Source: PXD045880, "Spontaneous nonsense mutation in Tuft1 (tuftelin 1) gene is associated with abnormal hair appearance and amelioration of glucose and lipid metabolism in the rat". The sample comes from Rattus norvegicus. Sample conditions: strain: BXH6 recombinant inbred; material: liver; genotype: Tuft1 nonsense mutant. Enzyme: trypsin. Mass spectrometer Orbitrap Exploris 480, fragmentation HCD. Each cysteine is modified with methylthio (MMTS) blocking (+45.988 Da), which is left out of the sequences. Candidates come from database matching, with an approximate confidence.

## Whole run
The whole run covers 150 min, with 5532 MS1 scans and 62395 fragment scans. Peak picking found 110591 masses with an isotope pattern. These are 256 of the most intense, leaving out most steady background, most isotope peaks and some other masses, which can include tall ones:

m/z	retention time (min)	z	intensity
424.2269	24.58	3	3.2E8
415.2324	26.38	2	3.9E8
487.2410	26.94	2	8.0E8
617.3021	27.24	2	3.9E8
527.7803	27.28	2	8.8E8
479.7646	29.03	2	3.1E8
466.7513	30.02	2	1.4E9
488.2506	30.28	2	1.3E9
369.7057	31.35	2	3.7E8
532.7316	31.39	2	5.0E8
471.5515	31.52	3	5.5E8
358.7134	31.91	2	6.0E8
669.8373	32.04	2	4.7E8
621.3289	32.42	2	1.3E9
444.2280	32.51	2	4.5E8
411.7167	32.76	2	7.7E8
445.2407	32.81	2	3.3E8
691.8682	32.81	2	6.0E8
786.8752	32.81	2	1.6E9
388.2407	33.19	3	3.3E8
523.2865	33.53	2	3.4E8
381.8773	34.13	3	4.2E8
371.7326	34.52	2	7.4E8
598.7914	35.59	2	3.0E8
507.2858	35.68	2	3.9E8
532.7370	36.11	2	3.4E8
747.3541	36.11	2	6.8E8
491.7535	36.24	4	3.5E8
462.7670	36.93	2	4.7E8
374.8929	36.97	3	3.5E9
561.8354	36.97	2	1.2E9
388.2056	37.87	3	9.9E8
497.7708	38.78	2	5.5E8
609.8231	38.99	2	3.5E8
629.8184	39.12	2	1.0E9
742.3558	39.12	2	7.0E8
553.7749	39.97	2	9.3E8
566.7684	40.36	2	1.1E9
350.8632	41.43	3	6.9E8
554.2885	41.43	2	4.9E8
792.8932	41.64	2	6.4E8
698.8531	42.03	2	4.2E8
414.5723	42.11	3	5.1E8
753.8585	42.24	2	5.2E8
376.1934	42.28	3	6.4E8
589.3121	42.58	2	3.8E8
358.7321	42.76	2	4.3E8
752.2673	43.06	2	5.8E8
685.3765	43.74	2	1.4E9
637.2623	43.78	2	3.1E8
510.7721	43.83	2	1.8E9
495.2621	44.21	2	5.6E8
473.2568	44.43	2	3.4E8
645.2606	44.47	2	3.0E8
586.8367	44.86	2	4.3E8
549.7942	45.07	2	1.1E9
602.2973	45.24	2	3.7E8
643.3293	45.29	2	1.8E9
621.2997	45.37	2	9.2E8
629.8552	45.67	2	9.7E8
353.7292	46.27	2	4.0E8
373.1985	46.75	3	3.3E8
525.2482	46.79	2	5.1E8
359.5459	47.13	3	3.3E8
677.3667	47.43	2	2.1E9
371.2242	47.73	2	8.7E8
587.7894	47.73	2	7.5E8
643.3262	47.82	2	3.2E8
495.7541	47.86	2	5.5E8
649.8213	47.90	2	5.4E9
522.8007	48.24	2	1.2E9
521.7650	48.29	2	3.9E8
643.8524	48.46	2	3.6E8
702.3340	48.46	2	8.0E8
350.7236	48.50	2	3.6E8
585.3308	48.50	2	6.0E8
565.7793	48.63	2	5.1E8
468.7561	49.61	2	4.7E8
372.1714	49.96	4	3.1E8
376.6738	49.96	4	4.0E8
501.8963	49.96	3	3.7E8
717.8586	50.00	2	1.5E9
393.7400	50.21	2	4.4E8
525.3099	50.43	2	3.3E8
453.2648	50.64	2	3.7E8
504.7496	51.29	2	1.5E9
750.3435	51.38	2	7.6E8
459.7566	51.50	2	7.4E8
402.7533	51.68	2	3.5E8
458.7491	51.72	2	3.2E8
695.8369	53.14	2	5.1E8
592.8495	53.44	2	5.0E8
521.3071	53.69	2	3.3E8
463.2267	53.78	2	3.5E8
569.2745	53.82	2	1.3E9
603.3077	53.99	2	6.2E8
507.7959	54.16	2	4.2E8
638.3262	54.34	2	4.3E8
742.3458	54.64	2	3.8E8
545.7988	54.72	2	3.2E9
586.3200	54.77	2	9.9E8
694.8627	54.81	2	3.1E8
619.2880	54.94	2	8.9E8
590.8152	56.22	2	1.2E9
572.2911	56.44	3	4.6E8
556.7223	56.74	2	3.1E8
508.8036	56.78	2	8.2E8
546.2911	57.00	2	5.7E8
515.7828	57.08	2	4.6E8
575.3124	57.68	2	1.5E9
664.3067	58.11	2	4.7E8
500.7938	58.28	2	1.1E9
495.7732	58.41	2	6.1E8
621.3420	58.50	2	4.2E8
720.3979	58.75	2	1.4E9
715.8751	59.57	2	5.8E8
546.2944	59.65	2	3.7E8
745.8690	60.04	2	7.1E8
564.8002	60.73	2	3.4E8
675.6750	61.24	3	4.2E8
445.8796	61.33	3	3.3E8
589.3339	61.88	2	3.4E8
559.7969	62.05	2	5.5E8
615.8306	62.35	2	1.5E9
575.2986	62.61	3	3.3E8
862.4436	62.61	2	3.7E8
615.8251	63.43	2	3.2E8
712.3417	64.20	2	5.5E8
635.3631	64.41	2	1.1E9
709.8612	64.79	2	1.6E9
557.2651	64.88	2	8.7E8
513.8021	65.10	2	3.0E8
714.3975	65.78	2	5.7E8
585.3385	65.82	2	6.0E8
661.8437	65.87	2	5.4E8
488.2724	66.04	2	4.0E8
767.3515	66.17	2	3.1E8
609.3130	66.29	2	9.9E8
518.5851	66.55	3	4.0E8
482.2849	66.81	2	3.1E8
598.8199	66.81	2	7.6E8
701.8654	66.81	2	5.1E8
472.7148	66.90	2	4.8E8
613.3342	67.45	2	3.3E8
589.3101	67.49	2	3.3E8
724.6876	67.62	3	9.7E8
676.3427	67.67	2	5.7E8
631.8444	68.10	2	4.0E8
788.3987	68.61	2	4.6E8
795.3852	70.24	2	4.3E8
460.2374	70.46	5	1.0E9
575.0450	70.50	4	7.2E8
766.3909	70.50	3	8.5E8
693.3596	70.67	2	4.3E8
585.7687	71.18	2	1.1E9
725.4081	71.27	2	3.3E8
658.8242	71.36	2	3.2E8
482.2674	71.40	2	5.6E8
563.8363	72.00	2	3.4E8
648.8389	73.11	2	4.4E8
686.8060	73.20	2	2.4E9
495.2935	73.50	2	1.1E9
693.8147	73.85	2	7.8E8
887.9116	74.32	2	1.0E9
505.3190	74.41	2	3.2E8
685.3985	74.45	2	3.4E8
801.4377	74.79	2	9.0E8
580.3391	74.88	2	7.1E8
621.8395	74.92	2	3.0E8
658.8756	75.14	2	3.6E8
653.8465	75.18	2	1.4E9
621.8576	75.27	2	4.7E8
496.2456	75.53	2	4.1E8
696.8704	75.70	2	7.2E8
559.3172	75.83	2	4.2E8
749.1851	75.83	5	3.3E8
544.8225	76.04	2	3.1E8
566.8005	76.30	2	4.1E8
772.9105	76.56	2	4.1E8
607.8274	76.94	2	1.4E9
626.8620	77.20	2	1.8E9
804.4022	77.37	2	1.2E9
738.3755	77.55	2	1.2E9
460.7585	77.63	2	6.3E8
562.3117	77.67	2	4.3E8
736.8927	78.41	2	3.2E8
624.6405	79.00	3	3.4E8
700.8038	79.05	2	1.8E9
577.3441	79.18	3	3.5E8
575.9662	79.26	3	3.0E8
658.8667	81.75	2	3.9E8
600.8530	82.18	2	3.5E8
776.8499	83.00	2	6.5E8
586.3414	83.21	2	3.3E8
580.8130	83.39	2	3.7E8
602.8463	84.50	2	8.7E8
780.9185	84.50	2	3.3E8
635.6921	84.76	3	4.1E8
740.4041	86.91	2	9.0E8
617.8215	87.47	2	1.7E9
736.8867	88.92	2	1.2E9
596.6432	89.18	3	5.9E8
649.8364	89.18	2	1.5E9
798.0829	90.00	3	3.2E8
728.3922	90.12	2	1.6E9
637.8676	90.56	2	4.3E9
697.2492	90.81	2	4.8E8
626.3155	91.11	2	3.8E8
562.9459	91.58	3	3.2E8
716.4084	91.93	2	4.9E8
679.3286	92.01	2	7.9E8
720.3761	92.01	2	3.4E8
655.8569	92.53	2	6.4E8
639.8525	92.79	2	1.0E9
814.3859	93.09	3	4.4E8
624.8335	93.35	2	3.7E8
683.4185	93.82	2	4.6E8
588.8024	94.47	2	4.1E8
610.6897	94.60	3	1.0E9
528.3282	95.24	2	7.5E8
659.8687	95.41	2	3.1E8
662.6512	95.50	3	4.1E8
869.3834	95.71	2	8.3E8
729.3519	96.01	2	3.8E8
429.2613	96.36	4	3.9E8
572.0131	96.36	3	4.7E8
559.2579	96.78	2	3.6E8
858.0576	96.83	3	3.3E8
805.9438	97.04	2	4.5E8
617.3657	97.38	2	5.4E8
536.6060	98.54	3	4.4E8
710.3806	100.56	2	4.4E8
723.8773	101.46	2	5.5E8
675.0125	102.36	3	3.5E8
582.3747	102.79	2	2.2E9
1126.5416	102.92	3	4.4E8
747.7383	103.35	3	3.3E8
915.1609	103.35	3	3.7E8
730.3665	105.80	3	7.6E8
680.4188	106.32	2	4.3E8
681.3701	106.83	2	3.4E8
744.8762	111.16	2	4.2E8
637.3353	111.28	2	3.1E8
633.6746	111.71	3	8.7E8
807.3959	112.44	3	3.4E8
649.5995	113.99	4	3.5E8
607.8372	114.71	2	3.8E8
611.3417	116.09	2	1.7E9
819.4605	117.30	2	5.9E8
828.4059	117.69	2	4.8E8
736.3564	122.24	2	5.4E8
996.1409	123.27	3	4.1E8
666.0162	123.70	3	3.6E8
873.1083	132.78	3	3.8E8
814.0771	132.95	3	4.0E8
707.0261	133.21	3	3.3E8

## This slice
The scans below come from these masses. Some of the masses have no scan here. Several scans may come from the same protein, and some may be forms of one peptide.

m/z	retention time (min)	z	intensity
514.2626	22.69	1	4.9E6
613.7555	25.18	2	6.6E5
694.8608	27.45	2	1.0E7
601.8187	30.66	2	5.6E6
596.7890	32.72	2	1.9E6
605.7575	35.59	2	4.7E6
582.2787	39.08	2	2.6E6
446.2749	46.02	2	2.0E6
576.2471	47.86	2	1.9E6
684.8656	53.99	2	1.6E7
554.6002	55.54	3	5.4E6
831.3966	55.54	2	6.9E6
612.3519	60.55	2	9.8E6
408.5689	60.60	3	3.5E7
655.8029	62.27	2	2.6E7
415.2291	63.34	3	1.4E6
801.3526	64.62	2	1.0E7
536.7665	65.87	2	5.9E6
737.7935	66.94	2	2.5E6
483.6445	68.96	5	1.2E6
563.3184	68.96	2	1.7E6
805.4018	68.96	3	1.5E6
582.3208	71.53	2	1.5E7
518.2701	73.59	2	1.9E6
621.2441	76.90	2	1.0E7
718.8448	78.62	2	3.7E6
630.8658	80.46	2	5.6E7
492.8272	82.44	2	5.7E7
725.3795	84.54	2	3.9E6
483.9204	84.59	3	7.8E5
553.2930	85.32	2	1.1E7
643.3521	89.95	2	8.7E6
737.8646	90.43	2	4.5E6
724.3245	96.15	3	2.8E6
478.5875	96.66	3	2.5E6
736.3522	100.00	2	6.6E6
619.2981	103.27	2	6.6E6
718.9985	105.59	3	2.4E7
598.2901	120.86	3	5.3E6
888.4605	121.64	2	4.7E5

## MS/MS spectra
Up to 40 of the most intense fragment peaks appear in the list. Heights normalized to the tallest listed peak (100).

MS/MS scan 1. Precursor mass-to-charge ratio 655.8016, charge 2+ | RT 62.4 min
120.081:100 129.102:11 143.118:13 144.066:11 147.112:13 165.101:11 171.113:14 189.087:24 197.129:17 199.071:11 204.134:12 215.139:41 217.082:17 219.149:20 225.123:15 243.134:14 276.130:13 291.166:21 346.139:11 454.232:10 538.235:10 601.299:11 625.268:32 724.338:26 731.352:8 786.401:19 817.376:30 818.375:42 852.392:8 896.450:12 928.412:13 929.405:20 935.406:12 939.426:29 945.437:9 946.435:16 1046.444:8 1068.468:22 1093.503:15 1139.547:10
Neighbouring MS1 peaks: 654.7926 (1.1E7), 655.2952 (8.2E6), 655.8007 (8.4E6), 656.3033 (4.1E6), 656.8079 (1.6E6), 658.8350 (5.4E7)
Peptide candidates: {"ELESQVSCLEK": "firm, 99%"}
From: Ribosome-binding protein 1 (Rrbp1, F1M853)
Annotated peaks: {"147.112": "y(1)", "538.235": "y(4)", "625.268": "y(5)", "724.338": "y(6)", "852.392": "y(7)", "939.426": "y(8)", "1068.468": "y(9)", "243.134": "b(2)", "129.102": "y(1)-H2O", "225.123": "b(2)-H2O", "215.139": "a(2)"}

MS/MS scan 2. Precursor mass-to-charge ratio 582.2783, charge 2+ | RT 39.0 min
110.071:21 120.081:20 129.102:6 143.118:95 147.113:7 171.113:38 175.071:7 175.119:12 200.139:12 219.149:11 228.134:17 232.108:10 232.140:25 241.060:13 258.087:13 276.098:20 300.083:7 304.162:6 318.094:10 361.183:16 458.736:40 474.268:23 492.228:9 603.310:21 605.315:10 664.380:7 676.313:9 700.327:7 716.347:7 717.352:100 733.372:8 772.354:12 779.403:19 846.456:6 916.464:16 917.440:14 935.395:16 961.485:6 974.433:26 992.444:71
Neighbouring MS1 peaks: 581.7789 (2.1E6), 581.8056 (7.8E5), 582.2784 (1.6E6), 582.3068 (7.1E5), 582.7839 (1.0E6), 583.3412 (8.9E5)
Peptide candidates: {"DSDLQLSEEK": "good, 90%"}
From: Protein phosphatase 4, regulatory subunit 2 (Ppp4r2, D4A8H5)
Annotated peaks: {"147.113": "y(1)", "492.228": "y(4)", "605.315": "y(5)", "733.372": "y(6)", "846.456": "y(7)", "961.485": "y(8)", "318.094": "b(3)", "129.102": "y(1)-H2O", "716.347": "y(6)-NH3", "300.083": "b(3)-H2O", "175.071": "a(2)"}

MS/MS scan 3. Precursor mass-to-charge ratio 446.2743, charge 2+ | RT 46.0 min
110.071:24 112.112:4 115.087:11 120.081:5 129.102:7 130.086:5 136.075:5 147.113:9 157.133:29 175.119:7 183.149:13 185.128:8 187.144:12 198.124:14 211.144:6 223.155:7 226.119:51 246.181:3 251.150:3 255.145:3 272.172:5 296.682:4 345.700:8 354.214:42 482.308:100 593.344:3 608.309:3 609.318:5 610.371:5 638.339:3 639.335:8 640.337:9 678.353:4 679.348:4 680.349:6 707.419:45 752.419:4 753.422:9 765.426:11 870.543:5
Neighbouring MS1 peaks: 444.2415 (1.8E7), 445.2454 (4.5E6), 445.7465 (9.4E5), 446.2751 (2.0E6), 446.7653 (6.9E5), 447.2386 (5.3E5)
Peptide candidates: {"ALPQPLPR": "firm, 99%"}
From: RCG60860 (Ado, A6JKV8)
Annotated peaks: {"175.119": "y(1)", "272.172": "y(2)", "482.308": "y(4)", "610.371": "y(5)", "707.419": "y(6)", "354.214": "y(6) 2+", "185.128": "b(2)", "255.145": "y(2)-NH3", "593.344": "y(5)-NH3", "345.700": "y(6)-NH3 2+", "157.133": "a(2)", "183.149": "int(LP-CO)", "198.124": "int(PQ-CO)", "211.144": "int(LP)", "226.119": "int(PQ)"}

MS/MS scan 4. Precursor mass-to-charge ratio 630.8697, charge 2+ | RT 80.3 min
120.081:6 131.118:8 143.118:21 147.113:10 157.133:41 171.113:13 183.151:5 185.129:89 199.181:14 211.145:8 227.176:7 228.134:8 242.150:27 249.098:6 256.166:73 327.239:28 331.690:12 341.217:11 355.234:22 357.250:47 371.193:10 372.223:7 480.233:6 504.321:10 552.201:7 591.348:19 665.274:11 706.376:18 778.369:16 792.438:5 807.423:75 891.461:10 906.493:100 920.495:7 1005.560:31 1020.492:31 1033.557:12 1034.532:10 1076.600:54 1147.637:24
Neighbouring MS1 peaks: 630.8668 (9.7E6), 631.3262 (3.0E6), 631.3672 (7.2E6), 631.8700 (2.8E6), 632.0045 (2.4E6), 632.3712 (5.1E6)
Peptide candidates: {"IAAVVTDSFPLK": "good, 90%"}
From: Alpha-tocopherol transfer protein (Ttpa, P41034)
Annotated peaks: {"147.113": "y(1)", "357.250": "y(3)", "504.321": "y(4)", "591.348": "y(5)", "706.376": "y(6)", "807.423": "y(7)", "906.493": "y(8)", "1005.560": "y(9)", "1076.600": "y(10)", "1147.637": "y(11)", "185.129": "b(2)", "256.166": "b(3)", "355.234": "b(4)", "157.133": "a(2)", "327.239": "a(4)", "143.118": "int(AV-CO)", "171.113": "int(AV)", "183.151": "int(PL-CO)", "211.145": "int(PL)", "242.150": "int(AAV)", "341.217": "int(AAVV)", "120.081": "F immonium"}

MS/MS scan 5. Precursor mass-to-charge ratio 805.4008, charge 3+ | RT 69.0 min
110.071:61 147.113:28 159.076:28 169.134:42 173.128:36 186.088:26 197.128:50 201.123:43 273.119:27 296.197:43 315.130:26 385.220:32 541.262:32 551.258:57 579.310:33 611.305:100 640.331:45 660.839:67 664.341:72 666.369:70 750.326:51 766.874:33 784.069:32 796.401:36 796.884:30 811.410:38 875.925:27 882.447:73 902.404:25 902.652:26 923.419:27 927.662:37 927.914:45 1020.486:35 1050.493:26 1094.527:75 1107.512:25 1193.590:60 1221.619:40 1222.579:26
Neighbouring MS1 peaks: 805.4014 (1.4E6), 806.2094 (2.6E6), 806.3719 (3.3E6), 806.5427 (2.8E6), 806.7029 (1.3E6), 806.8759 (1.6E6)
Peptide candidates: {"GGAEVHIFAPDVPQM[Oxidation]HVIDHTK": "good, 90%"}
From: ES1 protein homolog, mitochondrial (P56571)
Annotated peaks: {"147.113": "y(1)", "385.220": "y(3)", "611.305": "y(10) 2+", "660.839": "y(11) 2+", "766.874": "y(13) 2+", "875.925": "y(15) 2+", "186.088": "b(3)", "315.130": "b(4)", "551.258": "b(6)", "664.341": "b(7)", "811.410": "b(8)", "882.447": "b(9)", "1094.527": "b(11)", "1193.590": "b(12)", "579.310": "y(10)-CH4SO 2+", "784.069": "precursor-CH4SO 3+", "169.134": "int(VP-CO)", "197.128": "int(VP)", "110.071": "H immonium"}

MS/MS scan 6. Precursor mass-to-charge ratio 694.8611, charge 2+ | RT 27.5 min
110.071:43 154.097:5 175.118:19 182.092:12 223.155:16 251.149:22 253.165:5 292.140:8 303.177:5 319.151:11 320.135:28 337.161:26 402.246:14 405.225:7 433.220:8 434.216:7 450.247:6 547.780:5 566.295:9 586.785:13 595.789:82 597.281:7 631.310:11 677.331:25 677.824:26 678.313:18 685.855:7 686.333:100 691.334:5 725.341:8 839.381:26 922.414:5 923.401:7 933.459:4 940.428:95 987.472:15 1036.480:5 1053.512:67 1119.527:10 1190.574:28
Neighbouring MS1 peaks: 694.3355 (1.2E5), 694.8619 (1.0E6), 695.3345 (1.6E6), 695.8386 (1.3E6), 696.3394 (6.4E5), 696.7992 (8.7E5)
Peptide candidates: {"LRGELESSDQVR": "good, 90%"}
From: Ribosome-binding protein 1 (Rrbp1, F1M853)
Annotated peaks: {"175.118": "y(1)", "402.246": "y(3)", "691.334": "y(6)", "933.459": "y(8)", "1119.527": "y(10)", "987.472": "b(9)", "253.165": "b(2)-NH3", "685.855": "precursor-H2O 2+"}

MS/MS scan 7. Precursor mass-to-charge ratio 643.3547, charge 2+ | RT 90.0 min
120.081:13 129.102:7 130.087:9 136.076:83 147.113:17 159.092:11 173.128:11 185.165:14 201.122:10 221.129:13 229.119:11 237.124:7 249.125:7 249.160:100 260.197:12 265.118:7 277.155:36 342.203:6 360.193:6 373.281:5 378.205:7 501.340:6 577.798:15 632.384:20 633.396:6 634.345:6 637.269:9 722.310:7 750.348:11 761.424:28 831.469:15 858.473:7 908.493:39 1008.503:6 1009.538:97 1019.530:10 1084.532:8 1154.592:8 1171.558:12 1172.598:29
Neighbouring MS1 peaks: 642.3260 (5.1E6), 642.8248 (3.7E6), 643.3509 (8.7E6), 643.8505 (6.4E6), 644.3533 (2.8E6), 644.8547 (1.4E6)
Peptide candidates: {"IYTFEMQIIK": "good, 90%"}
From: Myosin binding protein C1 (Mybpc1, A0A0G2JUE5)
Annotated peaks: {"147.113": "y(1)", "260.197": "y(2)", "373.281": "y(3)", "501.340": "y(4)", "632.384": "y(5)", "761.424": "y(6)", "908.493": "y(7)", "1009.538": "y(8)", "1172.598": "y(9)", "277.155": "b(2)", "378.205": "b(3)", "129.102": "y(1)-H2O", "130.087": "y(1)-NH3", "1154.592": "y(9)-H2O", "577.798": "y(9)-H2O 2+", "360.193": "b(3)-H2O", "249.160": "a(2)", "634.345": "precursor-H2O 2+", "221.129": "int(TF-CO)", "237.124": "int(YT-CO)", "249.125": "int(TF)", "265.118": "int(YT)", "120.081": "F immonium", "136.076": "Y immonium"}

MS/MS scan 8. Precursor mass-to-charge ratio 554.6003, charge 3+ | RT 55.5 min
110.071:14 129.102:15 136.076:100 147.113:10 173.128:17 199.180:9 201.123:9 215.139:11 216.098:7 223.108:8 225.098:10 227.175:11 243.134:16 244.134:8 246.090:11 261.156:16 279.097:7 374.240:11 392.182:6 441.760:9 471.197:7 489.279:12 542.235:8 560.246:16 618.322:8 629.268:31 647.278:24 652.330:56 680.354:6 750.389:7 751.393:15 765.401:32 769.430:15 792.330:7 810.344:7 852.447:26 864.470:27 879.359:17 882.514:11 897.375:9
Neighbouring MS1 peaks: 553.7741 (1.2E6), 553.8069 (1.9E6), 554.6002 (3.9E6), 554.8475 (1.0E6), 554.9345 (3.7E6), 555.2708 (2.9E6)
Peptide candidates: {"HSYTASYSIYDLNK": "firm, 99%"}
From: Dipeptidyl peptidase 4 (Dpp4, P14740)
Annotated peaks: {"147.113": "y(1)", "261.156": "y(2)", "374.240": "y(3)", "652.330": "y(5)", "852.447": "y(7)", "225.098": "b(2)", "560.246": "b(5)", "647.278": "b(6)", "810.344": "b(7)", "897.375": "b(8)", "129.102": "y(1)-H2O", "471.197": "b(4)-H2O", "542.235": "b(5)-H2O", "629.268": "b(6)-H2O", "792.330": "b(7)-H2O", "879.359": "b(8)-H2O", "173.128": "int(SI-CO)", "201.123": "int(SI)", "279.097": "int(YD)", "392.182": "int(IYD)", "110.071": "H immonium", "136.076": "Y immonium"}

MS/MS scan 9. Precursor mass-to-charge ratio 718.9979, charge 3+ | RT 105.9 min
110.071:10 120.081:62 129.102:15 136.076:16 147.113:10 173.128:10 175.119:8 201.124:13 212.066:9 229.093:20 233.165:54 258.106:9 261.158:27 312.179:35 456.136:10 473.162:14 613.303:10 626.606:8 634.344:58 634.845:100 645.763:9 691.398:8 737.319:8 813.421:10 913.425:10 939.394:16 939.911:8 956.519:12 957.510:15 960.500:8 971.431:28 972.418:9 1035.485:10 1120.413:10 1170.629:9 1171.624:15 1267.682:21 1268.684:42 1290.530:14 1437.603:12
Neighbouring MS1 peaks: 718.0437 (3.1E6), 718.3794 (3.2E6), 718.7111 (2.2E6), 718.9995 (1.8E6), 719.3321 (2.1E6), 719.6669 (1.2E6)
Peptide candidates: {"FIQESIFGLCPHMTEDNK": "good, 90%"}
From: Protein disulfide-isomerase A3 (Pdia3, P11598)
Annotated peaks: {"147.113": "y(1)", "737.319": "y(6)", "971.431": "y(8)", "1120.413": "y(9)", "1290.530": "y(11)", "645.763": "y(11) 2+", "1437.603": "y(12)", "261.158": "b(2)", "129.102": "y(1)-H2O", "939.394": "b(16)-NH3 2+", "233.165": "a(2)", "110.071": "H immonium", "120.081": "F immonium"}
Looks chimeric with: NNEDVSIIPPLFTVSVDHR/3 at m/z 718.04, with y(1) 175.119, b(2) 229.093, y(2) 312.179, b(4) 473.162, y(5) 613.303, y(7) 813.421, y(10) 1170.629, y(11) 1267.682

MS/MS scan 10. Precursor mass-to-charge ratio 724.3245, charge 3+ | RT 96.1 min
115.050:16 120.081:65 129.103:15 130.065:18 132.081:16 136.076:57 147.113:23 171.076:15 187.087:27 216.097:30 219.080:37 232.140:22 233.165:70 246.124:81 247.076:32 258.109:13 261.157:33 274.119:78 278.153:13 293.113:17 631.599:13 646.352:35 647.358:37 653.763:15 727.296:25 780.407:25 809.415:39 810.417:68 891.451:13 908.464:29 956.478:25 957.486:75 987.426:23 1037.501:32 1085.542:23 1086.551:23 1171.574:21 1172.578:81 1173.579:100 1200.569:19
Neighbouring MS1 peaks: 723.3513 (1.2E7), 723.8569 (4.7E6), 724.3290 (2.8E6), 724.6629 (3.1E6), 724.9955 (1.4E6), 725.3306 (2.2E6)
Compared with scan 9, the neutral mass is about 15.98 Da heavier. Recurring here: scan 9's b(2) and y(1). Shifted by that mass, divided by the ion's charge: that scan's y(8) to 987.426, y(11) 2+ to 653.763.
Peptide candidates: {"FIQESIFGLCPHM[Oxidation]TEDNK": "good, 90%"}
From: Protein disulfide-isomerase A3 (Pdia3, P11598)
Annotated peaks: {"147.113": "y(1)", "987.426": "y(8)", "653.763": "y(11) 2+", "727.296": "y(12) 2+", "261.157": "b(2)", "129.103": "y(1)-H2O", "233.165": "a(2)", "120.081": "F immonium"}

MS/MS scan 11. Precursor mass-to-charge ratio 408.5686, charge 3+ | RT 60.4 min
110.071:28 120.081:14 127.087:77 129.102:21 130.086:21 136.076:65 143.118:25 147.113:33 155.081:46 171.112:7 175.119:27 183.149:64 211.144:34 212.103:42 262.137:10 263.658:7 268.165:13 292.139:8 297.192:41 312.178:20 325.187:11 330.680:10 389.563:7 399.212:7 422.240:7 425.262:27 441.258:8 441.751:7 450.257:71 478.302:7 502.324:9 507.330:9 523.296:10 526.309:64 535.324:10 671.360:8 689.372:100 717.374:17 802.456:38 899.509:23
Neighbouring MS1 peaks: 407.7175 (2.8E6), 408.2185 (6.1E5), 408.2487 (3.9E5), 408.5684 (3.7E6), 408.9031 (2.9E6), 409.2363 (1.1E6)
Peptide candidates: {"GPGLPLYTLHR": "firm, 98%"}
From: Dipeptidyl peptidase 4 (Dpp4, P14740)
Annotated peaks: {"175.119": "y(1)", "312.178": "y(2)", "425.262": "y(3)", "526.309": "y(4)", "263.658": "y(4) 2+", "689.372": "y(5)", "802.456": "y(6)", "899.509": "y(7)", "450.257": "y(7) 2+", "389.563": "y(10) 3+", "155.081": "b(2)", "212.103": "b(3)", "325.187": "b(4)", "422.240": "b(5)", "535.324": "b(6)", "671.360": "y(5)-H2O", "441.258": "y(7)-H2O 2+", "127.087": "a(2)", "297.192": "a(4)", "507.330": "a(6)", "143.118": "int(GL-CO)", "171.112": "int(GL)", "183.149": "int(LP-CO)", "211.144": "int(LP)", "268.165": "int(PGL)", "478.302": "int(PGLPL)", "110.071": "H immonium", "136.076": "Y immonium"}

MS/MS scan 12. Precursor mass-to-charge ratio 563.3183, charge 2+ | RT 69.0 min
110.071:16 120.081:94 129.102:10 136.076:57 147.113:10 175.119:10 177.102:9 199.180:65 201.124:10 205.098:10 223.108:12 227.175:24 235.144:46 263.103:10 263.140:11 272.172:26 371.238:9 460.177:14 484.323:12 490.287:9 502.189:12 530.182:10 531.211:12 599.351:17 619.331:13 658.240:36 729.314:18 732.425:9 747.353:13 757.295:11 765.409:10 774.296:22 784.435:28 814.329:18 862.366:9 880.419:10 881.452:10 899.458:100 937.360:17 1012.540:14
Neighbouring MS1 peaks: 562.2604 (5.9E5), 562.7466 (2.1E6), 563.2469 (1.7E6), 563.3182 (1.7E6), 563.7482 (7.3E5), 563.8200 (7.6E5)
Peptide candidates: {"LLDGQDLVPR": "firm, 99%"}
From: Protein FAM234A (Fam234a, Q5M7W6)
Annotated peaks: {"175.119": "y(1)", "272.172": "y(2)", "371.238": "y(3)", "484.323": "y(4)", "599.351": "y(5)", "784.435": "y(7)", "899.458": "y(8)", "1012.540": "y(9)", "227.175": "b(2)", "881.452": "y(8)-H2O", "199.180": "a(2)"}

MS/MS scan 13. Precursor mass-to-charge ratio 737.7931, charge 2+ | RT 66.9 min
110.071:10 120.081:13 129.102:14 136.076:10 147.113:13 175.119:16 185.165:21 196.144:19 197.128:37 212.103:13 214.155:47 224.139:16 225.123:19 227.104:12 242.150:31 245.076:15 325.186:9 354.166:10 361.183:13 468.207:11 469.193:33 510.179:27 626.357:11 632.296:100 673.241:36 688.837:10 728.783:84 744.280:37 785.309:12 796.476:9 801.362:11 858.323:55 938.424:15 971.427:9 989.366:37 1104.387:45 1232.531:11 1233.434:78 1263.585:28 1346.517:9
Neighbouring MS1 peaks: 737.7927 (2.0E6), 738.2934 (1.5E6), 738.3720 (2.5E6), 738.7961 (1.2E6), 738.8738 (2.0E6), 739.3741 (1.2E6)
Peptide candidates: {"QLEDMNAYCGER": "firm, 99%"}
From: Myosin binding protein C1 (Mybpc1, A0A0G2JUE5)
Annotated peaks: {"175.119": "y(1)", "361.183": "y(3)", "510.179": "y(4)", "673.241": "y(5)", "744.280": "y(6)", "858.323": "y(7)", "989.366": "y(8)", "1104.387": "y(9)", "1233.434": "y(10)", "1346.517": "y(11)", "242.150": "b(2)", "224.139": "b(2)-H2O", "225.123": "b(2)-NH3", "354.166": "b(3)-NH3", "468.207": "b(4)-H2O", "469.193": "b(4)-NH3", "785.309": "b(7)-NH3", "214.155": "a(2)", "728.783": "precursor-H2O 2+", "245.076": "int(ED)", "136.076": "Y immonium"}

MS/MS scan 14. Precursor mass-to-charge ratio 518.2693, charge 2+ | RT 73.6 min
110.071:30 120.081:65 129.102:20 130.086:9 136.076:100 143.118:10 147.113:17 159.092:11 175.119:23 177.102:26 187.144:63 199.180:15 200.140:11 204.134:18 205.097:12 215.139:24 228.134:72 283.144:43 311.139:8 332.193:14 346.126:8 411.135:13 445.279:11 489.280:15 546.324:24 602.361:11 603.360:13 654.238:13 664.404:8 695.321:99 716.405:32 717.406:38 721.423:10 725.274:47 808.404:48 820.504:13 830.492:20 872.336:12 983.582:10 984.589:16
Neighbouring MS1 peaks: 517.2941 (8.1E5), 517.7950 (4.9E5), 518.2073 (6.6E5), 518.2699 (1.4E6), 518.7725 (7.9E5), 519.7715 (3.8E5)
Peptide candidates: {"GGLLCTLQGK": "firm, 99%"}
From: Glycosylphosphatidylinositol anchor attachment 1 (Gpaa1, F7EVW7)
Annotated peaks: {"147.113": "y(1)", "204.134": "y(2)", "332.193": "y(3)", "445.279": "y(4)", "546.324": "y(5)", "695.321": "y(6)", "808.404": "y(7)", "228.134": "b(3)", "129.102": "y(1)-H2O", "130.086": "y(1)-NH3", "200.140": "a(3)"}

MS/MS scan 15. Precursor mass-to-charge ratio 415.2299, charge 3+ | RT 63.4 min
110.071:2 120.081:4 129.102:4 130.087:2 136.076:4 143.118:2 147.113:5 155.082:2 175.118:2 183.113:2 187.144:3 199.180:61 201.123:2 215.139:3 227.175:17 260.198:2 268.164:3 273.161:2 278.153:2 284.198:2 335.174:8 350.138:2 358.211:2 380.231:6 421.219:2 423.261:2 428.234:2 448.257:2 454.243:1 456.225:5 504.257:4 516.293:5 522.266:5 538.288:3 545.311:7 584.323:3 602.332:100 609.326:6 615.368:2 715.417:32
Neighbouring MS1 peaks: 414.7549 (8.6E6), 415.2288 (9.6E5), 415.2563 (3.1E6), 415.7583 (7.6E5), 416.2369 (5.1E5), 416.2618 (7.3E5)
Peptide candidates: {"RTYTLADYLK": "good, 90%"}
From: Dipeptidyl peptidase 4 (Dpp4, P14740)
Annotated peaks: {"147.113": "y(1)", "260.198": "y(2)", "423.261": "y(3)", "538.288": "y(4)", "609.326": "y(5)", "421.219": "b(3)", "522.266": "b(4)", "129.102": "y(1)-H2O", "130.087": "y(1)-NH3", "504.257": "b(4)-H2O", "136.076": "Y immonium"}

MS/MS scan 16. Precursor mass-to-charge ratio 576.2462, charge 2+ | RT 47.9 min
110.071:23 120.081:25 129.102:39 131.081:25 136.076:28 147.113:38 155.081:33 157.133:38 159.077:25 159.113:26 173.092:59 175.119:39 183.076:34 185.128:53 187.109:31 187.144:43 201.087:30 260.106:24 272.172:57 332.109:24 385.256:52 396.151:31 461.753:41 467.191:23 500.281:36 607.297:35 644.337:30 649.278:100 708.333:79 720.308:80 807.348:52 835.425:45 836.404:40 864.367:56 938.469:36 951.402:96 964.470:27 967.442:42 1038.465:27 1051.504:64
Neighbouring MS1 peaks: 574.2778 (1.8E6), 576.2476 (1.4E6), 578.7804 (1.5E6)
Peptide candidates: {"EASGSACDLPR": "firm, 99%"}
From: RCG60860 (Ado, A6JKV8)
Annotated peaks: {"175.119": "y(1)", "272.172": "y(2)", "385.256": "y(3)", "500.281": "y(4)", "649.278": "y(5)", "720.308": "y(6)", "807.348": "y(7)", "864.367": "y(8)", "951.402": "y(9)", "201.087": "b(2)", "183.076": "b(2)-H2O", "173.092": "a(2)", "131.081": "int(AS-CO)", "159.077": "int(AS)"}

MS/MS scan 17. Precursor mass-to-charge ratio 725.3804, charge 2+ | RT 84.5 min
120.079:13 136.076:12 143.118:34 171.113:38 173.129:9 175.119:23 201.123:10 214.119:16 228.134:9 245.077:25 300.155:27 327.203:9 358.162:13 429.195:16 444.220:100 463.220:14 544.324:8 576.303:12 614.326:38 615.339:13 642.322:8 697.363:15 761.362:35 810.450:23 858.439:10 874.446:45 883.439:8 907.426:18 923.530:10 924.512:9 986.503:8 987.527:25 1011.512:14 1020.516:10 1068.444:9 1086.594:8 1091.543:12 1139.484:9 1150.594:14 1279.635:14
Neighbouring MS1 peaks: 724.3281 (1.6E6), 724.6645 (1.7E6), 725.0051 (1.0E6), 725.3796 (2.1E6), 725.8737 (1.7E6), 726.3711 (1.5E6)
Peptide candidates: {"AVEYLLM[Oxidation]GIPGDR": "firm, 99%"}
From: UV excision repair protein RAD23 homolog B (Rad23b, Q4KMA2)
Annotated peaks: {"175.119": "y(1)", "444.220": "y(4)", "614.326": "y(6)", "761.362": "y(7)", "874.446": "y(8)", "987.527": "y(9)", "1150.594": "y(10)", "1279.635": "y(11)", "171.113": "b(2)", "300.155": "b(3)", "463.220": "b(4)", "576.303": "b(5)", "697.363": "y(7)-CH4SO", "810.450": "y(8)-CH4SO", "923.530": "y(9)-CH4SO", "1086.594": "y(10)-CH4SO", "143.118": "a(2)", "136.076": "Y immonium"}

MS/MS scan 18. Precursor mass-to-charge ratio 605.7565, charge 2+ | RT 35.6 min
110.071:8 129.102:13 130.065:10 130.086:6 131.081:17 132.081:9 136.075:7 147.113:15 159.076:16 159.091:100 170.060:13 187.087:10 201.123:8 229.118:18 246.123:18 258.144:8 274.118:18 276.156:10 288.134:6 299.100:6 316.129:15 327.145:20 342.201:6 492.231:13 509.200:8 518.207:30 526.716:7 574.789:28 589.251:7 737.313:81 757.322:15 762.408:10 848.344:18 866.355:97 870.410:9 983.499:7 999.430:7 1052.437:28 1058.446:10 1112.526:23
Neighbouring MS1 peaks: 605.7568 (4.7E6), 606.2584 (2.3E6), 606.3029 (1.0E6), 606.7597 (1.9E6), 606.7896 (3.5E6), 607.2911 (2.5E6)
Peptide candidates: {"ASWEMNSEEK": "firm, 99%"}
From: Peptidyl-prolyl cis-trans isomerase FKBP4 (Fkbp4, Q9QVC8)
Annotated peaks: {"147.113": "y(1)", "276.156": "y(2)", "492.231": "y(4)", "737.313": "y(6)", "866.355": "y(7)", "1052.437": "y(8)", "526.716": "y(8) 2+", "159.076": "b(2)", "129.102": "y(1)-H2O", "130.086": "y(1)-NH3", "258.144": "y(2)-H2O", "589.251": "y(5)-NH3", "848.344": "y(7)-H2O", "518.207": "y(8)-NH3 2+", "327.145": "b(3)-H2O", "131.081": "a(2)", "246.123": "int(SW-CO)", "274.118": "int(SW)", "288.134": "int(WE-CO)", "316.129": "int(WE)", "159.091": "W immonium"}

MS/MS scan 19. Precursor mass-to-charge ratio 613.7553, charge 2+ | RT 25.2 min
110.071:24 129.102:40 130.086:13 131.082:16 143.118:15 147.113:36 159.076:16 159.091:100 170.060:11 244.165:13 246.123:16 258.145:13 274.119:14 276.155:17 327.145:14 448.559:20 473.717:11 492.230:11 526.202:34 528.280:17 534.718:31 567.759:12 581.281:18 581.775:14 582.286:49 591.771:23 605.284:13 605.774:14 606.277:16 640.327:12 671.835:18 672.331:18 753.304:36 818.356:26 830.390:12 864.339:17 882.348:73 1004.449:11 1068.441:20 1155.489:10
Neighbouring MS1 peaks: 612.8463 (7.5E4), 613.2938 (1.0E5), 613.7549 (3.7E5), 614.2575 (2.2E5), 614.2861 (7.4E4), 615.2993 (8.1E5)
Against scan 18, this peptide measures about 16.00 Da heavier. Recurring here: scan 18's b(2), y(1), y(2) and y(4). Shifted by that mass, divided by the ion's charge: that scan's y(6) to 753.304, y(7) to 882.348, y(8) 2+ to 534.718.
Peptide candidates: {"ASWEM[Oxidation]NSEEK": "firm, 99%"}
From: Peptidyl-prolyl cis-trans isomerase FKBP4 (Fkbp4, Q9QVC8)
Annotated peaks: {"147.113": "y(1)", "276.155": "y(2)", "492.230": "y(4)", "606.277": "y(5)", "753.304": "y(6)", "882.348": "y(7)", "534.718": "y(8) 2+", "159.076": "b(2)", "129.102": "y(1)-H2O", "130.086": "y(1)-NH3", "258.145": "y(2)-H2O", "818.356": "y(7)-CH4SO", "864.339": "y(7)-H2O", "526.202": "y(8)-NH3 2+", "327.145": "b(3)-H2O", "131.082": "a(2)", "246.123": "int(SW-CO)", "274.119": "int(SW)", "159.091": "W immonium"}

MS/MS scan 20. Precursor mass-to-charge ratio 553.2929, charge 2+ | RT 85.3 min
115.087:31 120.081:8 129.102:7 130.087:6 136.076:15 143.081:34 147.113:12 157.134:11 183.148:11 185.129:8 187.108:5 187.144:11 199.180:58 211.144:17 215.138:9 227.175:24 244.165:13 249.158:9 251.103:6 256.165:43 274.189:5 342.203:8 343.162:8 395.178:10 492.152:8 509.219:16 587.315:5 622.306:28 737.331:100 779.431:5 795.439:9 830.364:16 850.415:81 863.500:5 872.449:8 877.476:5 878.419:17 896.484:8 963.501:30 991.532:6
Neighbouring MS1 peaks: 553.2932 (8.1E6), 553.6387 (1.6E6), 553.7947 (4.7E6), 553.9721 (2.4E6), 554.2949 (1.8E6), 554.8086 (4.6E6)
Peptide candidates: {"AALLDINCVK": "firm, 99%"}
From: Long-chain-fatty-acid--CoA ligase 4 (Acsl4, O35547)
Annotated peaks: {"147.113": "y(1)", "395.178": "y(3)", "509.219": "y(4)", "622.306": "y(5)", "737.331": "y(6)", "850.415": "y(7)", "963.501": "y(8)", "143.081": "b(2)", "256.165": "b(3)", "129.102": "y(1)-H2O", "130.087": "y(1)-NH3", "115.087": "a(2)", "157.134": "int(AL-CO)", "185.129": "int(AL)", "199.180": "int(LL-CO)", "227.175": "int(LL)", "342.203": "int(LLD)", "343.162": "int(DIN)"}

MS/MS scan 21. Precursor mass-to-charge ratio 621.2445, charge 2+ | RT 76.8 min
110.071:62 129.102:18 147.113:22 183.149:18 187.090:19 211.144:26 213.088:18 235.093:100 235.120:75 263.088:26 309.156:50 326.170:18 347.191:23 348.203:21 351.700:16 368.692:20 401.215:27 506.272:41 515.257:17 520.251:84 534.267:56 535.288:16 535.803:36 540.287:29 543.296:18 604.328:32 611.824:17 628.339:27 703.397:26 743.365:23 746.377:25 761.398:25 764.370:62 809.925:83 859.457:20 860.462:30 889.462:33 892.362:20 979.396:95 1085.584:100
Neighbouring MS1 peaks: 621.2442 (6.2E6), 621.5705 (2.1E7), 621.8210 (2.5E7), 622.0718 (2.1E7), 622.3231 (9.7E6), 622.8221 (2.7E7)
Peptide candidates: {"CLSCDLNPER": "firm, 99%"}
From: Dipeptidyl peptidase 4 (Dpp4, P14740)
Annotated peaks: {"401.215": "y(3)", "515.257": "y(4)", "628.339": "y(5)", "743.365": "y(6)", "892.362": "y(7)", "979.396": "y(8)", "263.088": "b(2)", "235.093": "a(2)"}

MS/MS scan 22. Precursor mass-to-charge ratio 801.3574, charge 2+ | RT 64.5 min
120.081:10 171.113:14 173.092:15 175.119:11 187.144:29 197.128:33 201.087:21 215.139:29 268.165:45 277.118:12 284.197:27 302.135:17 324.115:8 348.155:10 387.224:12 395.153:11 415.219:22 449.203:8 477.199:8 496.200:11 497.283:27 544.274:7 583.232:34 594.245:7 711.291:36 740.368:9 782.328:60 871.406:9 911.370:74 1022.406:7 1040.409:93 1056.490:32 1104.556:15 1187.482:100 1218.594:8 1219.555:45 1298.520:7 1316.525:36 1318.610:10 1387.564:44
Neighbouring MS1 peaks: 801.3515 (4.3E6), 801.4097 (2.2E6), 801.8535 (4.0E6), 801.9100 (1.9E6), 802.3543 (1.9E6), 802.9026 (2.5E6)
Peptide candidates: {"LTAEFEEAQSTACR": "firm, 99%"}
From: Ribosome-binding protein 1 (Rrbp1, F1M853)
Annotated peaks: {"175.119": "y(1)", "324.115": "y(2)", "395.153": "y(3)", "496.200": "y(4)", "583.232": "y(5)", "711.291": "y(6)", "782.328": "y(7)", "911.370": "y(8)", "1040.409": "y(9)", "1187.482": "y(10)", "594.245": "y(10) 2+", "1316.525": "y(11)", "1387.564": "y(12)", "215.139": "b(2)", "415.219": "b(4)", "1022.406": "y(9)-H2O", "1298.520": "y(11)-H2O", "197.128": "b(2)-H2O", "268.165": "b(3)-H2O", "544.274": "b(5)-H2O", "187.144": "a(2)", "387.224": "a(4)", "173.092": "int(TA)", "201.087": "int(AE)", "277.118": "int(EF)", "302.135": "int(TAE)", "348.155": "int(AEF)", "449.203": "int(TAEF)", "477.199": "int(AEFE)", "120.081": "F immonium"}
Looks chimeric with: VALVYGQMNEPPGAR/2 at m/z 801.41, with b(2) 171.113, b(3) 284.197, y(5) 497.283, y(7) 740.368, y(8) 871.406, y(10) 1056.490, y(11) 1219.555

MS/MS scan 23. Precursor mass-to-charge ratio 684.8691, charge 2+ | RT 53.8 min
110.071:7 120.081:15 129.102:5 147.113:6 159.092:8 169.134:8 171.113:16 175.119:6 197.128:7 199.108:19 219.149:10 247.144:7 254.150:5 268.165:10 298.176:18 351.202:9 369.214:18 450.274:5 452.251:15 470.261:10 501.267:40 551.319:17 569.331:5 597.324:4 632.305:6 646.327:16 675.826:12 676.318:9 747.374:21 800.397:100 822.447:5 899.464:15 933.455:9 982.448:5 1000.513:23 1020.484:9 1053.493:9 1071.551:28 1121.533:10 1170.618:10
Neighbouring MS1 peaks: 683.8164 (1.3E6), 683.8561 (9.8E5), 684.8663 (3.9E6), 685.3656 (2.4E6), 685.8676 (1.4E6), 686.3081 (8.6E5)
Peptide candidates: {"TPVATVPAMPQEK": "firm, 99%"}
From: Ribosome-binding protein 1 (Rrbp1, F1M853)
Annotated peaks: {"147.113": "y(1)", "501.267": "y(4)", "632.305": "y(5)", "800.397": "y(7)", "899.464": "y(8)", "1000.513": "y(9)", "1071.551": "y(10)", "1170.618": "y(11)", "199.108": "b(2)", "298.176": "b(3)", "369.214": "b(4)", "470.261": "b(5)", "569.331": "b(6)", "129.102": "y(1)-H2O", "351.202": "b(4)-H2O", "452.251": "b(5)-H2O", "551.319": "b(6)-H2O", "171.113": "a(2)", "169.134": "int(PV-CO)", "197.128": "int(PV)", "268.165": "int(PVA)"}

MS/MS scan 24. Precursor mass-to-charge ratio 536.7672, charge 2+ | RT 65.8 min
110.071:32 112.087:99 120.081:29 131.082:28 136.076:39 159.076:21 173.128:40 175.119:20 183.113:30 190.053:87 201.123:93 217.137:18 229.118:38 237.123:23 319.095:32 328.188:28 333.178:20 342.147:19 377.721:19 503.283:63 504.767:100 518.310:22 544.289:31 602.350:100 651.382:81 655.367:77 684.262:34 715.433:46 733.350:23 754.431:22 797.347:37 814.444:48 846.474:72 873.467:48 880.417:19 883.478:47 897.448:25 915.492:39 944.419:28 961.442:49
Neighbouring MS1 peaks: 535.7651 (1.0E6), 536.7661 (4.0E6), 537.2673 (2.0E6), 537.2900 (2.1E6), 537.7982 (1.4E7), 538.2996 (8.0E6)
Peptide candidates: unassigned

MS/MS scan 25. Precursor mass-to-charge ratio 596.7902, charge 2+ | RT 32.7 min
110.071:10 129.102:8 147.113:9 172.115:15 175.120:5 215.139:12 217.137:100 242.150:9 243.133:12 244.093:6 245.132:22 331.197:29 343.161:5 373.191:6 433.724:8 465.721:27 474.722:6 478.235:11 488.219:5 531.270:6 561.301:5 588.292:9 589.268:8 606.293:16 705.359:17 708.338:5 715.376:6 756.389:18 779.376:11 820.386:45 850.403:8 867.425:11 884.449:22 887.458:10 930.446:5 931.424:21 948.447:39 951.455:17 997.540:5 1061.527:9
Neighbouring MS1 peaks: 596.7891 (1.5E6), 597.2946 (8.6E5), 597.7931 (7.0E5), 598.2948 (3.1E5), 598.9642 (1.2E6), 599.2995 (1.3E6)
Peptide candidates: {"MLQDVQM[Oxidation]PSK": "firm, 99%"}
From: Dipeptidyl peptidase 4 (Dpp4, P14740)
Annotated peaks: {"147.113": "y(1)", "331.197": "y(3)", "478.235": "y(4)", "606.293": "y(5)", "705.359": "y(6)", "820.386": "y(7)", "948.447": "y(8)", "474.722": "y(8) 2+", "1061.527": "y(9)", "531.270": "y(9) 2+", "245.132": "b(2)", "373.191": "b(3)", "488.219": "b(4)", "129.102": "y(1)-H2O", "589.268": "y(5)-NH3", "756.389": "y(7)-CH4SO", "884.449": "y(8)-CH4SO", "930.446": "y(8)-H2O", "931.424": "y(8)-NH3", "465.721": "y(8)-H2O 2+", "217.137": "a(2)", "242.150": "int(LQ)", "244.093": "int(QD)", "343.161": "int(QDV)"}

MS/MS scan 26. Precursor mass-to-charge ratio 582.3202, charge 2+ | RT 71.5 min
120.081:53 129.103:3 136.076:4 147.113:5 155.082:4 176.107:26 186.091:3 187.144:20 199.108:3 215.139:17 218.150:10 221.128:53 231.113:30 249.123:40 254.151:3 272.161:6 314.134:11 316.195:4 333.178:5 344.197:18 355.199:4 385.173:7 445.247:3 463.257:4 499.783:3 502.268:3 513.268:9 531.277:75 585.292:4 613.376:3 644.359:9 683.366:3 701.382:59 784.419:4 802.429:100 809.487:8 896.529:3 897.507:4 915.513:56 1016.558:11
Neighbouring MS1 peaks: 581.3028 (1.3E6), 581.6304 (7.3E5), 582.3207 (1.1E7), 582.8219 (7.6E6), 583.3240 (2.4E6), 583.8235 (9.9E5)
Peptide candidates: {"FTITGLPTDAK": "firm, 99%"}
From: Myosin binding protein C1 (Mybpc1, A0A0G2JUE5)
Annotated peaks: {"147.113": "y(1)", "218.150": "y(2)", "333.178": "y(3)", "531.277": "y(5)", "644.359": "y(6)", "701.382": "y(7)", "802.429": "y(8)", "915.513": "y(9)", "1016.558": "y(10)", "249.123": "b(2)", "463.257": "b(4)", "129.103": "y(1)-H2O", "513.268": "y(5)-H2O", "683.366": "y(7)-H2O", "784.419": "y(8)-H2O", "897.507": "y(9)-H2O", "499.783": "y(10)-H2O 2+", "231.113": "b(2)-H2O", "344.197": "b(3)-H2O", "445.247": "b(4)-H2O", "502.268": "b(5)-H2O", "221.128": "a(2)", "187.144": "int(TI-CO)", "199.108": "int(PT)", "215.139": "int(TI)", "254.151": "int(ITG-H2O)", "272.161": "int(ITG)", "314.134": "int(PTD)", "385.173": "int(PTDA)", "120.081": "F immonium"}

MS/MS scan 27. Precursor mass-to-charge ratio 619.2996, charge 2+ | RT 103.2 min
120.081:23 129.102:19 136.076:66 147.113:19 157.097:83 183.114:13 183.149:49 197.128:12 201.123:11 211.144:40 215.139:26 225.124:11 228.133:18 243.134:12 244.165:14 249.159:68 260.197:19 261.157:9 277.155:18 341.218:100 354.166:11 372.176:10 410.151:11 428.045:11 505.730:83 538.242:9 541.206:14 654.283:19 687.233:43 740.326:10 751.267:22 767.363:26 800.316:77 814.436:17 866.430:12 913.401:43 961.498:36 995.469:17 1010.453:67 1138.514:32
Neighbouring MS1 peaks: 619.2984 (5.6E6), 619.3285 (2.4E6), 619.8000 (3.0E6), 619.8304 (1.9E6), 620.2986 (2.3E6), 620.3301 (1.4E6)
Peptide candidates: {"VGAPLICCEIK": "firm, 99%"}
From: Long-chain-fatty-acid--CoA ligase 4 (Acsl4, O35547)
Annotated peaks: {"147.113": "y(1)", "260.197": "y(2)", "538.242": "y(4)", "687.233": "y(5)", "800.316": "y(6)", "913.401": "y(7)", "1010.453": "y(8)", "505.730": "y(8) 2+", "1138.514": "y(10)", "157.097": "b(2)", "228.133": "b(3)", "129.102": "a(2)", "183.149": "int(PL-CO)", "211.144": "int(PL)", "215.139": "int(EI-CO)", "225.124": "int(EI-H2O)", "243.134": "int(EI)", "428.045": "int(CCE)", "751.267": "int(PLICCE)"}

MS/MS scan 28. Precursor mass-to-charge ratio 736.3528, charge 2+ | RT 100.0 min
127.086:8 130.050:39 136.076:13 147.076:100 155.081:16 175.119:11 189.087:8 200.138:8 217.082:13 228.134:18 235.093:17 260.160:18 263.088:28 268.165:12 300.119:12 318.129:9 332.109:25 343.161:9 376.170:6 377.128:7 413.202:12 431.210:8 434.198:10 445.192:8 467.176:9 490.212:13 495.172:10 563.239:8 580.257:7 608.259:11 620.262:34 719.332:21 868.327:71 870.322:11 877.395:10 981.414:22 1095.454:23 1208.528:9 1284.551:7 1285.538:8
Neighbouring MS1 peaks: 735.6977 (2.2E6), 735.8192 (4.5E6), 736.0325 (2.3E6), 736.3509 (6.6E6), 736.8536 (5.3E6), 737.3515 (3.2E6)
Peptide candidates: {"SEDYLSSISETIQ": "good, 90%"}
From: Alpha-tocopherol transfer protein (Ttpa, P41034)
Annotated peaks: {"147.076": "y(1)", "260.160": "y(2)", "217.082": "b(2)", "332.109": "b(3)", "495.172": "b(4)", "608.259": "b(5)", "130.050": "y(1)-NH3", "877.395": "b(8)-H2O", "189.087": "a(2)", "467.176": "a(4)", "580.257": "a(5)", "300.119": "int(SET-H2O)", "318.129": "int(SET)", "431.210": "int(ISET)", "136.076": "Y immonium"}
Looks chimeric with: LCLNICVGESGDR/2 at m/z 735.82, with y(1) 175.119, b(2) 263.088, b(3) 376.170, y(4) 434.198, b(4) 490.212, y(5) 563.239, y(6) 620.262, y(7) 719.332, y(8) 868.327, y(9) 981.414, y(10) 1095.454

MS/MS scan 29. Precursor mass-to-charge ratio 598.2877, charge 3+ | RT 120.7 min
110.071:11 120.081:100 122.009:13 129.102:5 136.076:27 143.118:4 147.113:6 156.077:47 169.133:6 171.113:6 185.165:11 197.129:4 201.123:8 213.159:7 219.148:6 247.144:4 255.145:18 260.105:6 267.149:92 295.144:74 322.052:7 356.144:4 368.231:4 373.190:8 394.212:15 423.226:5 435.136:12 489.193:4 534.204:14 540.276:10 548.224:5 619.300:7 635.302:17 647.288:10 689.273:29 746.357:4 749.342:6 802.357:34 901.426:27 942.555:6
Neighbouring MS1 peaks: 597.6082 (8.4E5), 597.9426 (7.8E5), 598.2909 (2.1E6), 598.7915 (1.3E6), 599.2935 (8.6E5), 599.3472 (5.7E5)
Peptide candidates: {"EVCPVLDQFLCHVAK": "tentative, 60%"}
From: Protein phosphatase 4, regulatory subunit 2 (Ppp4r2, D4A8H5), if the peptide is right
Annotated peaks: {"147.113": "y(1)", "802.357": "b(7)", "129.102": "y(1)-H2O", "201.123": "a(2)", "110.071": "H immonium", "120.081": "F immonium"}

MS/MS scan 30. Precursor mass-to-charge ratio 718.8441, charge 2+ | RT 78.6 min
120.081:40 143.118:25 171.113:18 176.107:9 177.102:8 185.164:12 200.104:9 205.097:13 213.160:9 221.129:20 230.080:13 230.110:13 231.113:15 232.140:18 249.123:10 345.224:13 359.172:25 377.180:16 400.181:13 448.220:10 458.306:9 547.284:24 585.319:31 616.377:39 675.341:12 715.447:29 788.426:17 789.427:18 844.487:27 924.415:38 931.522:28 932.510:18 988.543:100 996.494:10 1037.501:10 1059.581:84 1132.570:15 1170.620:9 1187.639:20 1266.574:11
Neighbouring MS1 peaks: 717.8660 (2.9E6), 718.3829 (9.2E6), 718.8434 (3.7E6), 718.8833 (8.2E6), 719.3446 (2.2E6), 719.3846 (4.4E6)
Peptide candidates: {"AVNDLGTVEIECK": "good, 90%"}
From: Myosin binding protein C1 (Mybpc1, A0A0G2JUE5)
Annotated peaks: {"924.415": "y(8)", "1037.501": "y(9)", "1266.574": "y(11)", "171.113": "b(2)", "400.181": "b(4)", "143.118": "a(2)"}

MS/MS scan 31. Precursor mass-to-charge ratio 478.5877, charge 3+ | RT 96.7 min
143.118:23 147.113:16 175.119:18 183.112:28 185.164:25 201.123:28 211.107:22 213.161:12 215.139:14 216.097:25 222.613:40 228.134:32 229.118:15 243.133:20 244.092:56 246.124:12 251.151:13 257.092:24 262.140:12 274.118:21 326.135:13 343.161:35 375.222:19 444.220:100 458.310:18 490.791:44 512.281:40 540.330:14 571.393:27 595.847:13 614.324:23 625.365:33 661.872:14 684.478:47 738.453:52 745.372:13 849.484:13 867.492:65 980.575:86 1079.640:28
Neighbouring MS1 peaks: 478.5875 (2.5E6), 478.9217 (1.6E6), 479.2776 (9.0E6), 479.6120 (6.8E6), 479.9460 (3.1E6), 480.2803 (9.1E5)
Relative to scan 17, the neutral mass is about 16.00 Da lighter. The peaks in common include scan 17's y(1), y(4) and y(6). Moved by the same mass: that scan's y(7) to 745.372.
Peptide candidates: {"AVEYLLMGIPGDR": "good, 90%"}
From: UV excision repair protein RAD23 homolog B (Rad23b, Q4KMA2)
Annotated peaks: {"175.119": "y(1)", "444.220": "y(4)", "222.613": "y(4) 2+", "614.324": "y(6)", "745.372": "y(7)", "143.118": "a(2)"}
Looks chimeric with: INEVLELLHLDK/3 at m/z 479.28, with y(1) 147.113, b(2) 228.134, y(2) 262.140, y(3) 375.222, y(4) 512.281, y(5) 625.365, y(6) 738.453, y(7) 867.492, y(8) 980.575, y(9) 1079.640

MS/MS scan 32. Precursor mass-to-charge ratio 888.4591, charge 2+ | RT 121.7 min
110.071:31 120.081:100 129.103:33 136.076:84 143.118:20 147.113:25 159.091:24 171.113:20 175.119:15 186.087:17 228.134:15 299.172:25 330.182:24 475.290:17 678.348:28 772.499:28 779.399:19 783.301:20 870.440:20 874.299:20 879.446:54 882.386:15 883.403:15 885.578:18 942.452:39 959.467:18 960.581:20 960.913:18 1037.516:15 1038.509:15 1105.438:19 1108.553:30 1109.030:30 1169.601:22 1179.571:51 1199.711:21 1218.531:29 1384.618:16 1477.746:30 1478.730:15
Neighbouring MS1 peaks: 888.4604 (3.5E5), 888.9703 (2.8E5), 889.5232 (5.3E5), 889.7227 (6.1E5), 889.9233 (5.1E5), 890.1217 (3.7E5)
Peptide candidates: {"QGICEENAIALLSAAVK": "good, 90%"}
From: RCC1 and BTB domain-containing protein 2 (Rcbtb2, Q6P798)
Annotated peaks: {"147.113": "y(1)", "475.290": "y(5)", "772.499": "y(8)", "885.578": "y(9)", "1199.711": "y(12)", "1477.746": "y(14)", "186.087": "b(2)", "299.172": "b(3)", "129.103": "y(1)-H2O", "879.446": "precursor-H2O 2+"}

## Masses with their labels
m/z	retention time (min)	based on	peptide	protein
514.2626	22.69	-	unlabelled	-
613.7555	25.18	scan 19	ASWEM[Oxidation]NSEEK	Fkbp4
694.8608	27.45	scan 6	LRGELESSDQVR	Rrbp1
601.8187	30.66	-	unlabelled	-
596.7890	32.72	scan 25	MLQDVQM[Oxidation]PSK	Dpp4
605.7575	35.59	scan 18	ASWEMNSEEK	Fkbp4
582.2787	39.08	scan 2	DSDLQLSEEK	Ppp4r2
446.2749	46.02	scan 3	ALPQPLPR	Ado
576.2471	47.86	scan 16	EASGSACDLPR	Ado
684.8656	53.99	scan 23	TPVATVPAMPQEK	Rrbp1
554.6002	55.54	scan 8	HSYTASYSIYDLNK	Dpp4
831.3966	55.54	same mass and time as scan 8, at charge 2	HSYTASYSIYDLNK	Dpp4
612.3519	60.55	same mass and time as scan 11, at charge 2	GPGLPLYTLHR	Dpp4
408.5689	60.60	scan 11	GPGLPLYTLHR	Dpp4
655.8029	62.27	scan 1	ELESQVSCLEK	Rrbp1
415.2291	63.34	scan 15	RTYTLADYLK	Dpp4
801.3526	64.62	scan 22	LTAEFEEAQSTACR	Rrbp1
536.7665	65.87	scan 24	unlabelled	-
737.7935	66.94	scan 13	QLEDMNAYCGER	Mybpc1
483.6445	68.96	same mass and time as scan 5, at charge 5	GGAEVHIFAPDVPQM[Oxidation]HVIDHTK	ES1 protein homolog, mitochondrial (P56571)
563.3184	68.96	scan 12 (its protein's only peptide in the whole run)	LLDGQDLVPR	Fam234a (rests on one peptide)
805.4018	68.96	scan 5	GGAEVHIFAPDVPQM[Oxidation]HVIDHTK	ES1 protein homolog, mitochondrial (P56571)
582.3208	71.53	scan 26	FTITGLPTDAK	Mybpc1
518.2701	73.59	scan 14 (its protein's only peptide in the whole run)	GGLLCTLQGK	Gpaa1 (rests on one peptide)
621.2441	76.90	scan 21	CLSCDLNPER	Dpp4
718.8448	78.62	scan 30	AVNDLGTVEIECK	Mybpc1
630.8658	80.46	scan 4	IAAVVTDSFPLK	Ttpa
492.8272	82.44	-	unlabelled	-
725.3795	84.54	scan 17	AVEYLLM[Oxidation]GIPGDR	Rad23b
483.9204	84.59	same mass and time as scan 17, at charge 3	AVEYLLM[Oxidation]GIPGDR	Rad23b
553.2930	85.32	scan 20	AALLDINCVK	Acsl4
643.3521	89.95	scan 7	IYTFEMQIIK	Mybpc1
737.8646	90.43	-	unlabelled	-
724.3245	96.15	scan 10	FIQESIFGLCPHM[Oxidation]TEDNK	Pdia3
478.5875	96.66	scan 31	AVEYLLMGIPGDR	Rad23b
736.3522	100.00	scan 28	SEDYLSSISETIQ	Ttpa
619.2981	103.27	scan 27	VGAPLICCEIK	Acsl4
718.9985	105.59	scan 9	FIQESIFGLCPHMTEDNK	Pdia3
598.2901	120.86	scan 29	EVCPVLDQFLCHVAK (uncertain)	Ppp4r2, if the peptide is right
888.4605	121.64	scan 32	QGICEENAIALLSAAVK	Rcbtb2

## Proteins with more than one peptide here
- Scans 1, 6, 22 and 23: 4 peptides of Ribosome-binding protein 1 (Rrbp1, F1M853). These scans cover residues 119-131, 1038-1048, 1231-1242 and 1354-1367 of its 1453 residues.
- Scans 3 and 16: 2 peptides of RCG60860 (Ado, A6JKV8). These scans cover residues 61-68 and 219-229 of its 256 residues.
- Scans 4 and 28: 2 peptides of Alpha-tocopherol transfer protein (Ttpa, P41034). These scans cover residues 179-190 and 266-278 of its 278 residues.
- Scans 7, 13, 26 and 30: 4 peptides of Myosin binding protein C1 (Mybpc1, A0A0G2JUE5). These scans cover residues 148-157, 373-384, 821-831 and 1147-1159 of its 1202 residues.
- Scans 8, 11, 15, 21 and 25: 5 peptides of Dipeptidyl peptidase 4 (Dpp4, P14740). These scans cover residues 39-48, 124-137, 445-454, 475-485 and 504-513 of its 767 residues.
- Scans 20 and 27: 2 peptides of Long-chain-fatty-acid--CoA ligase 4 (Acsl4, O35547). These scans cover residues 214-223 and 488-498 of its 711 residues.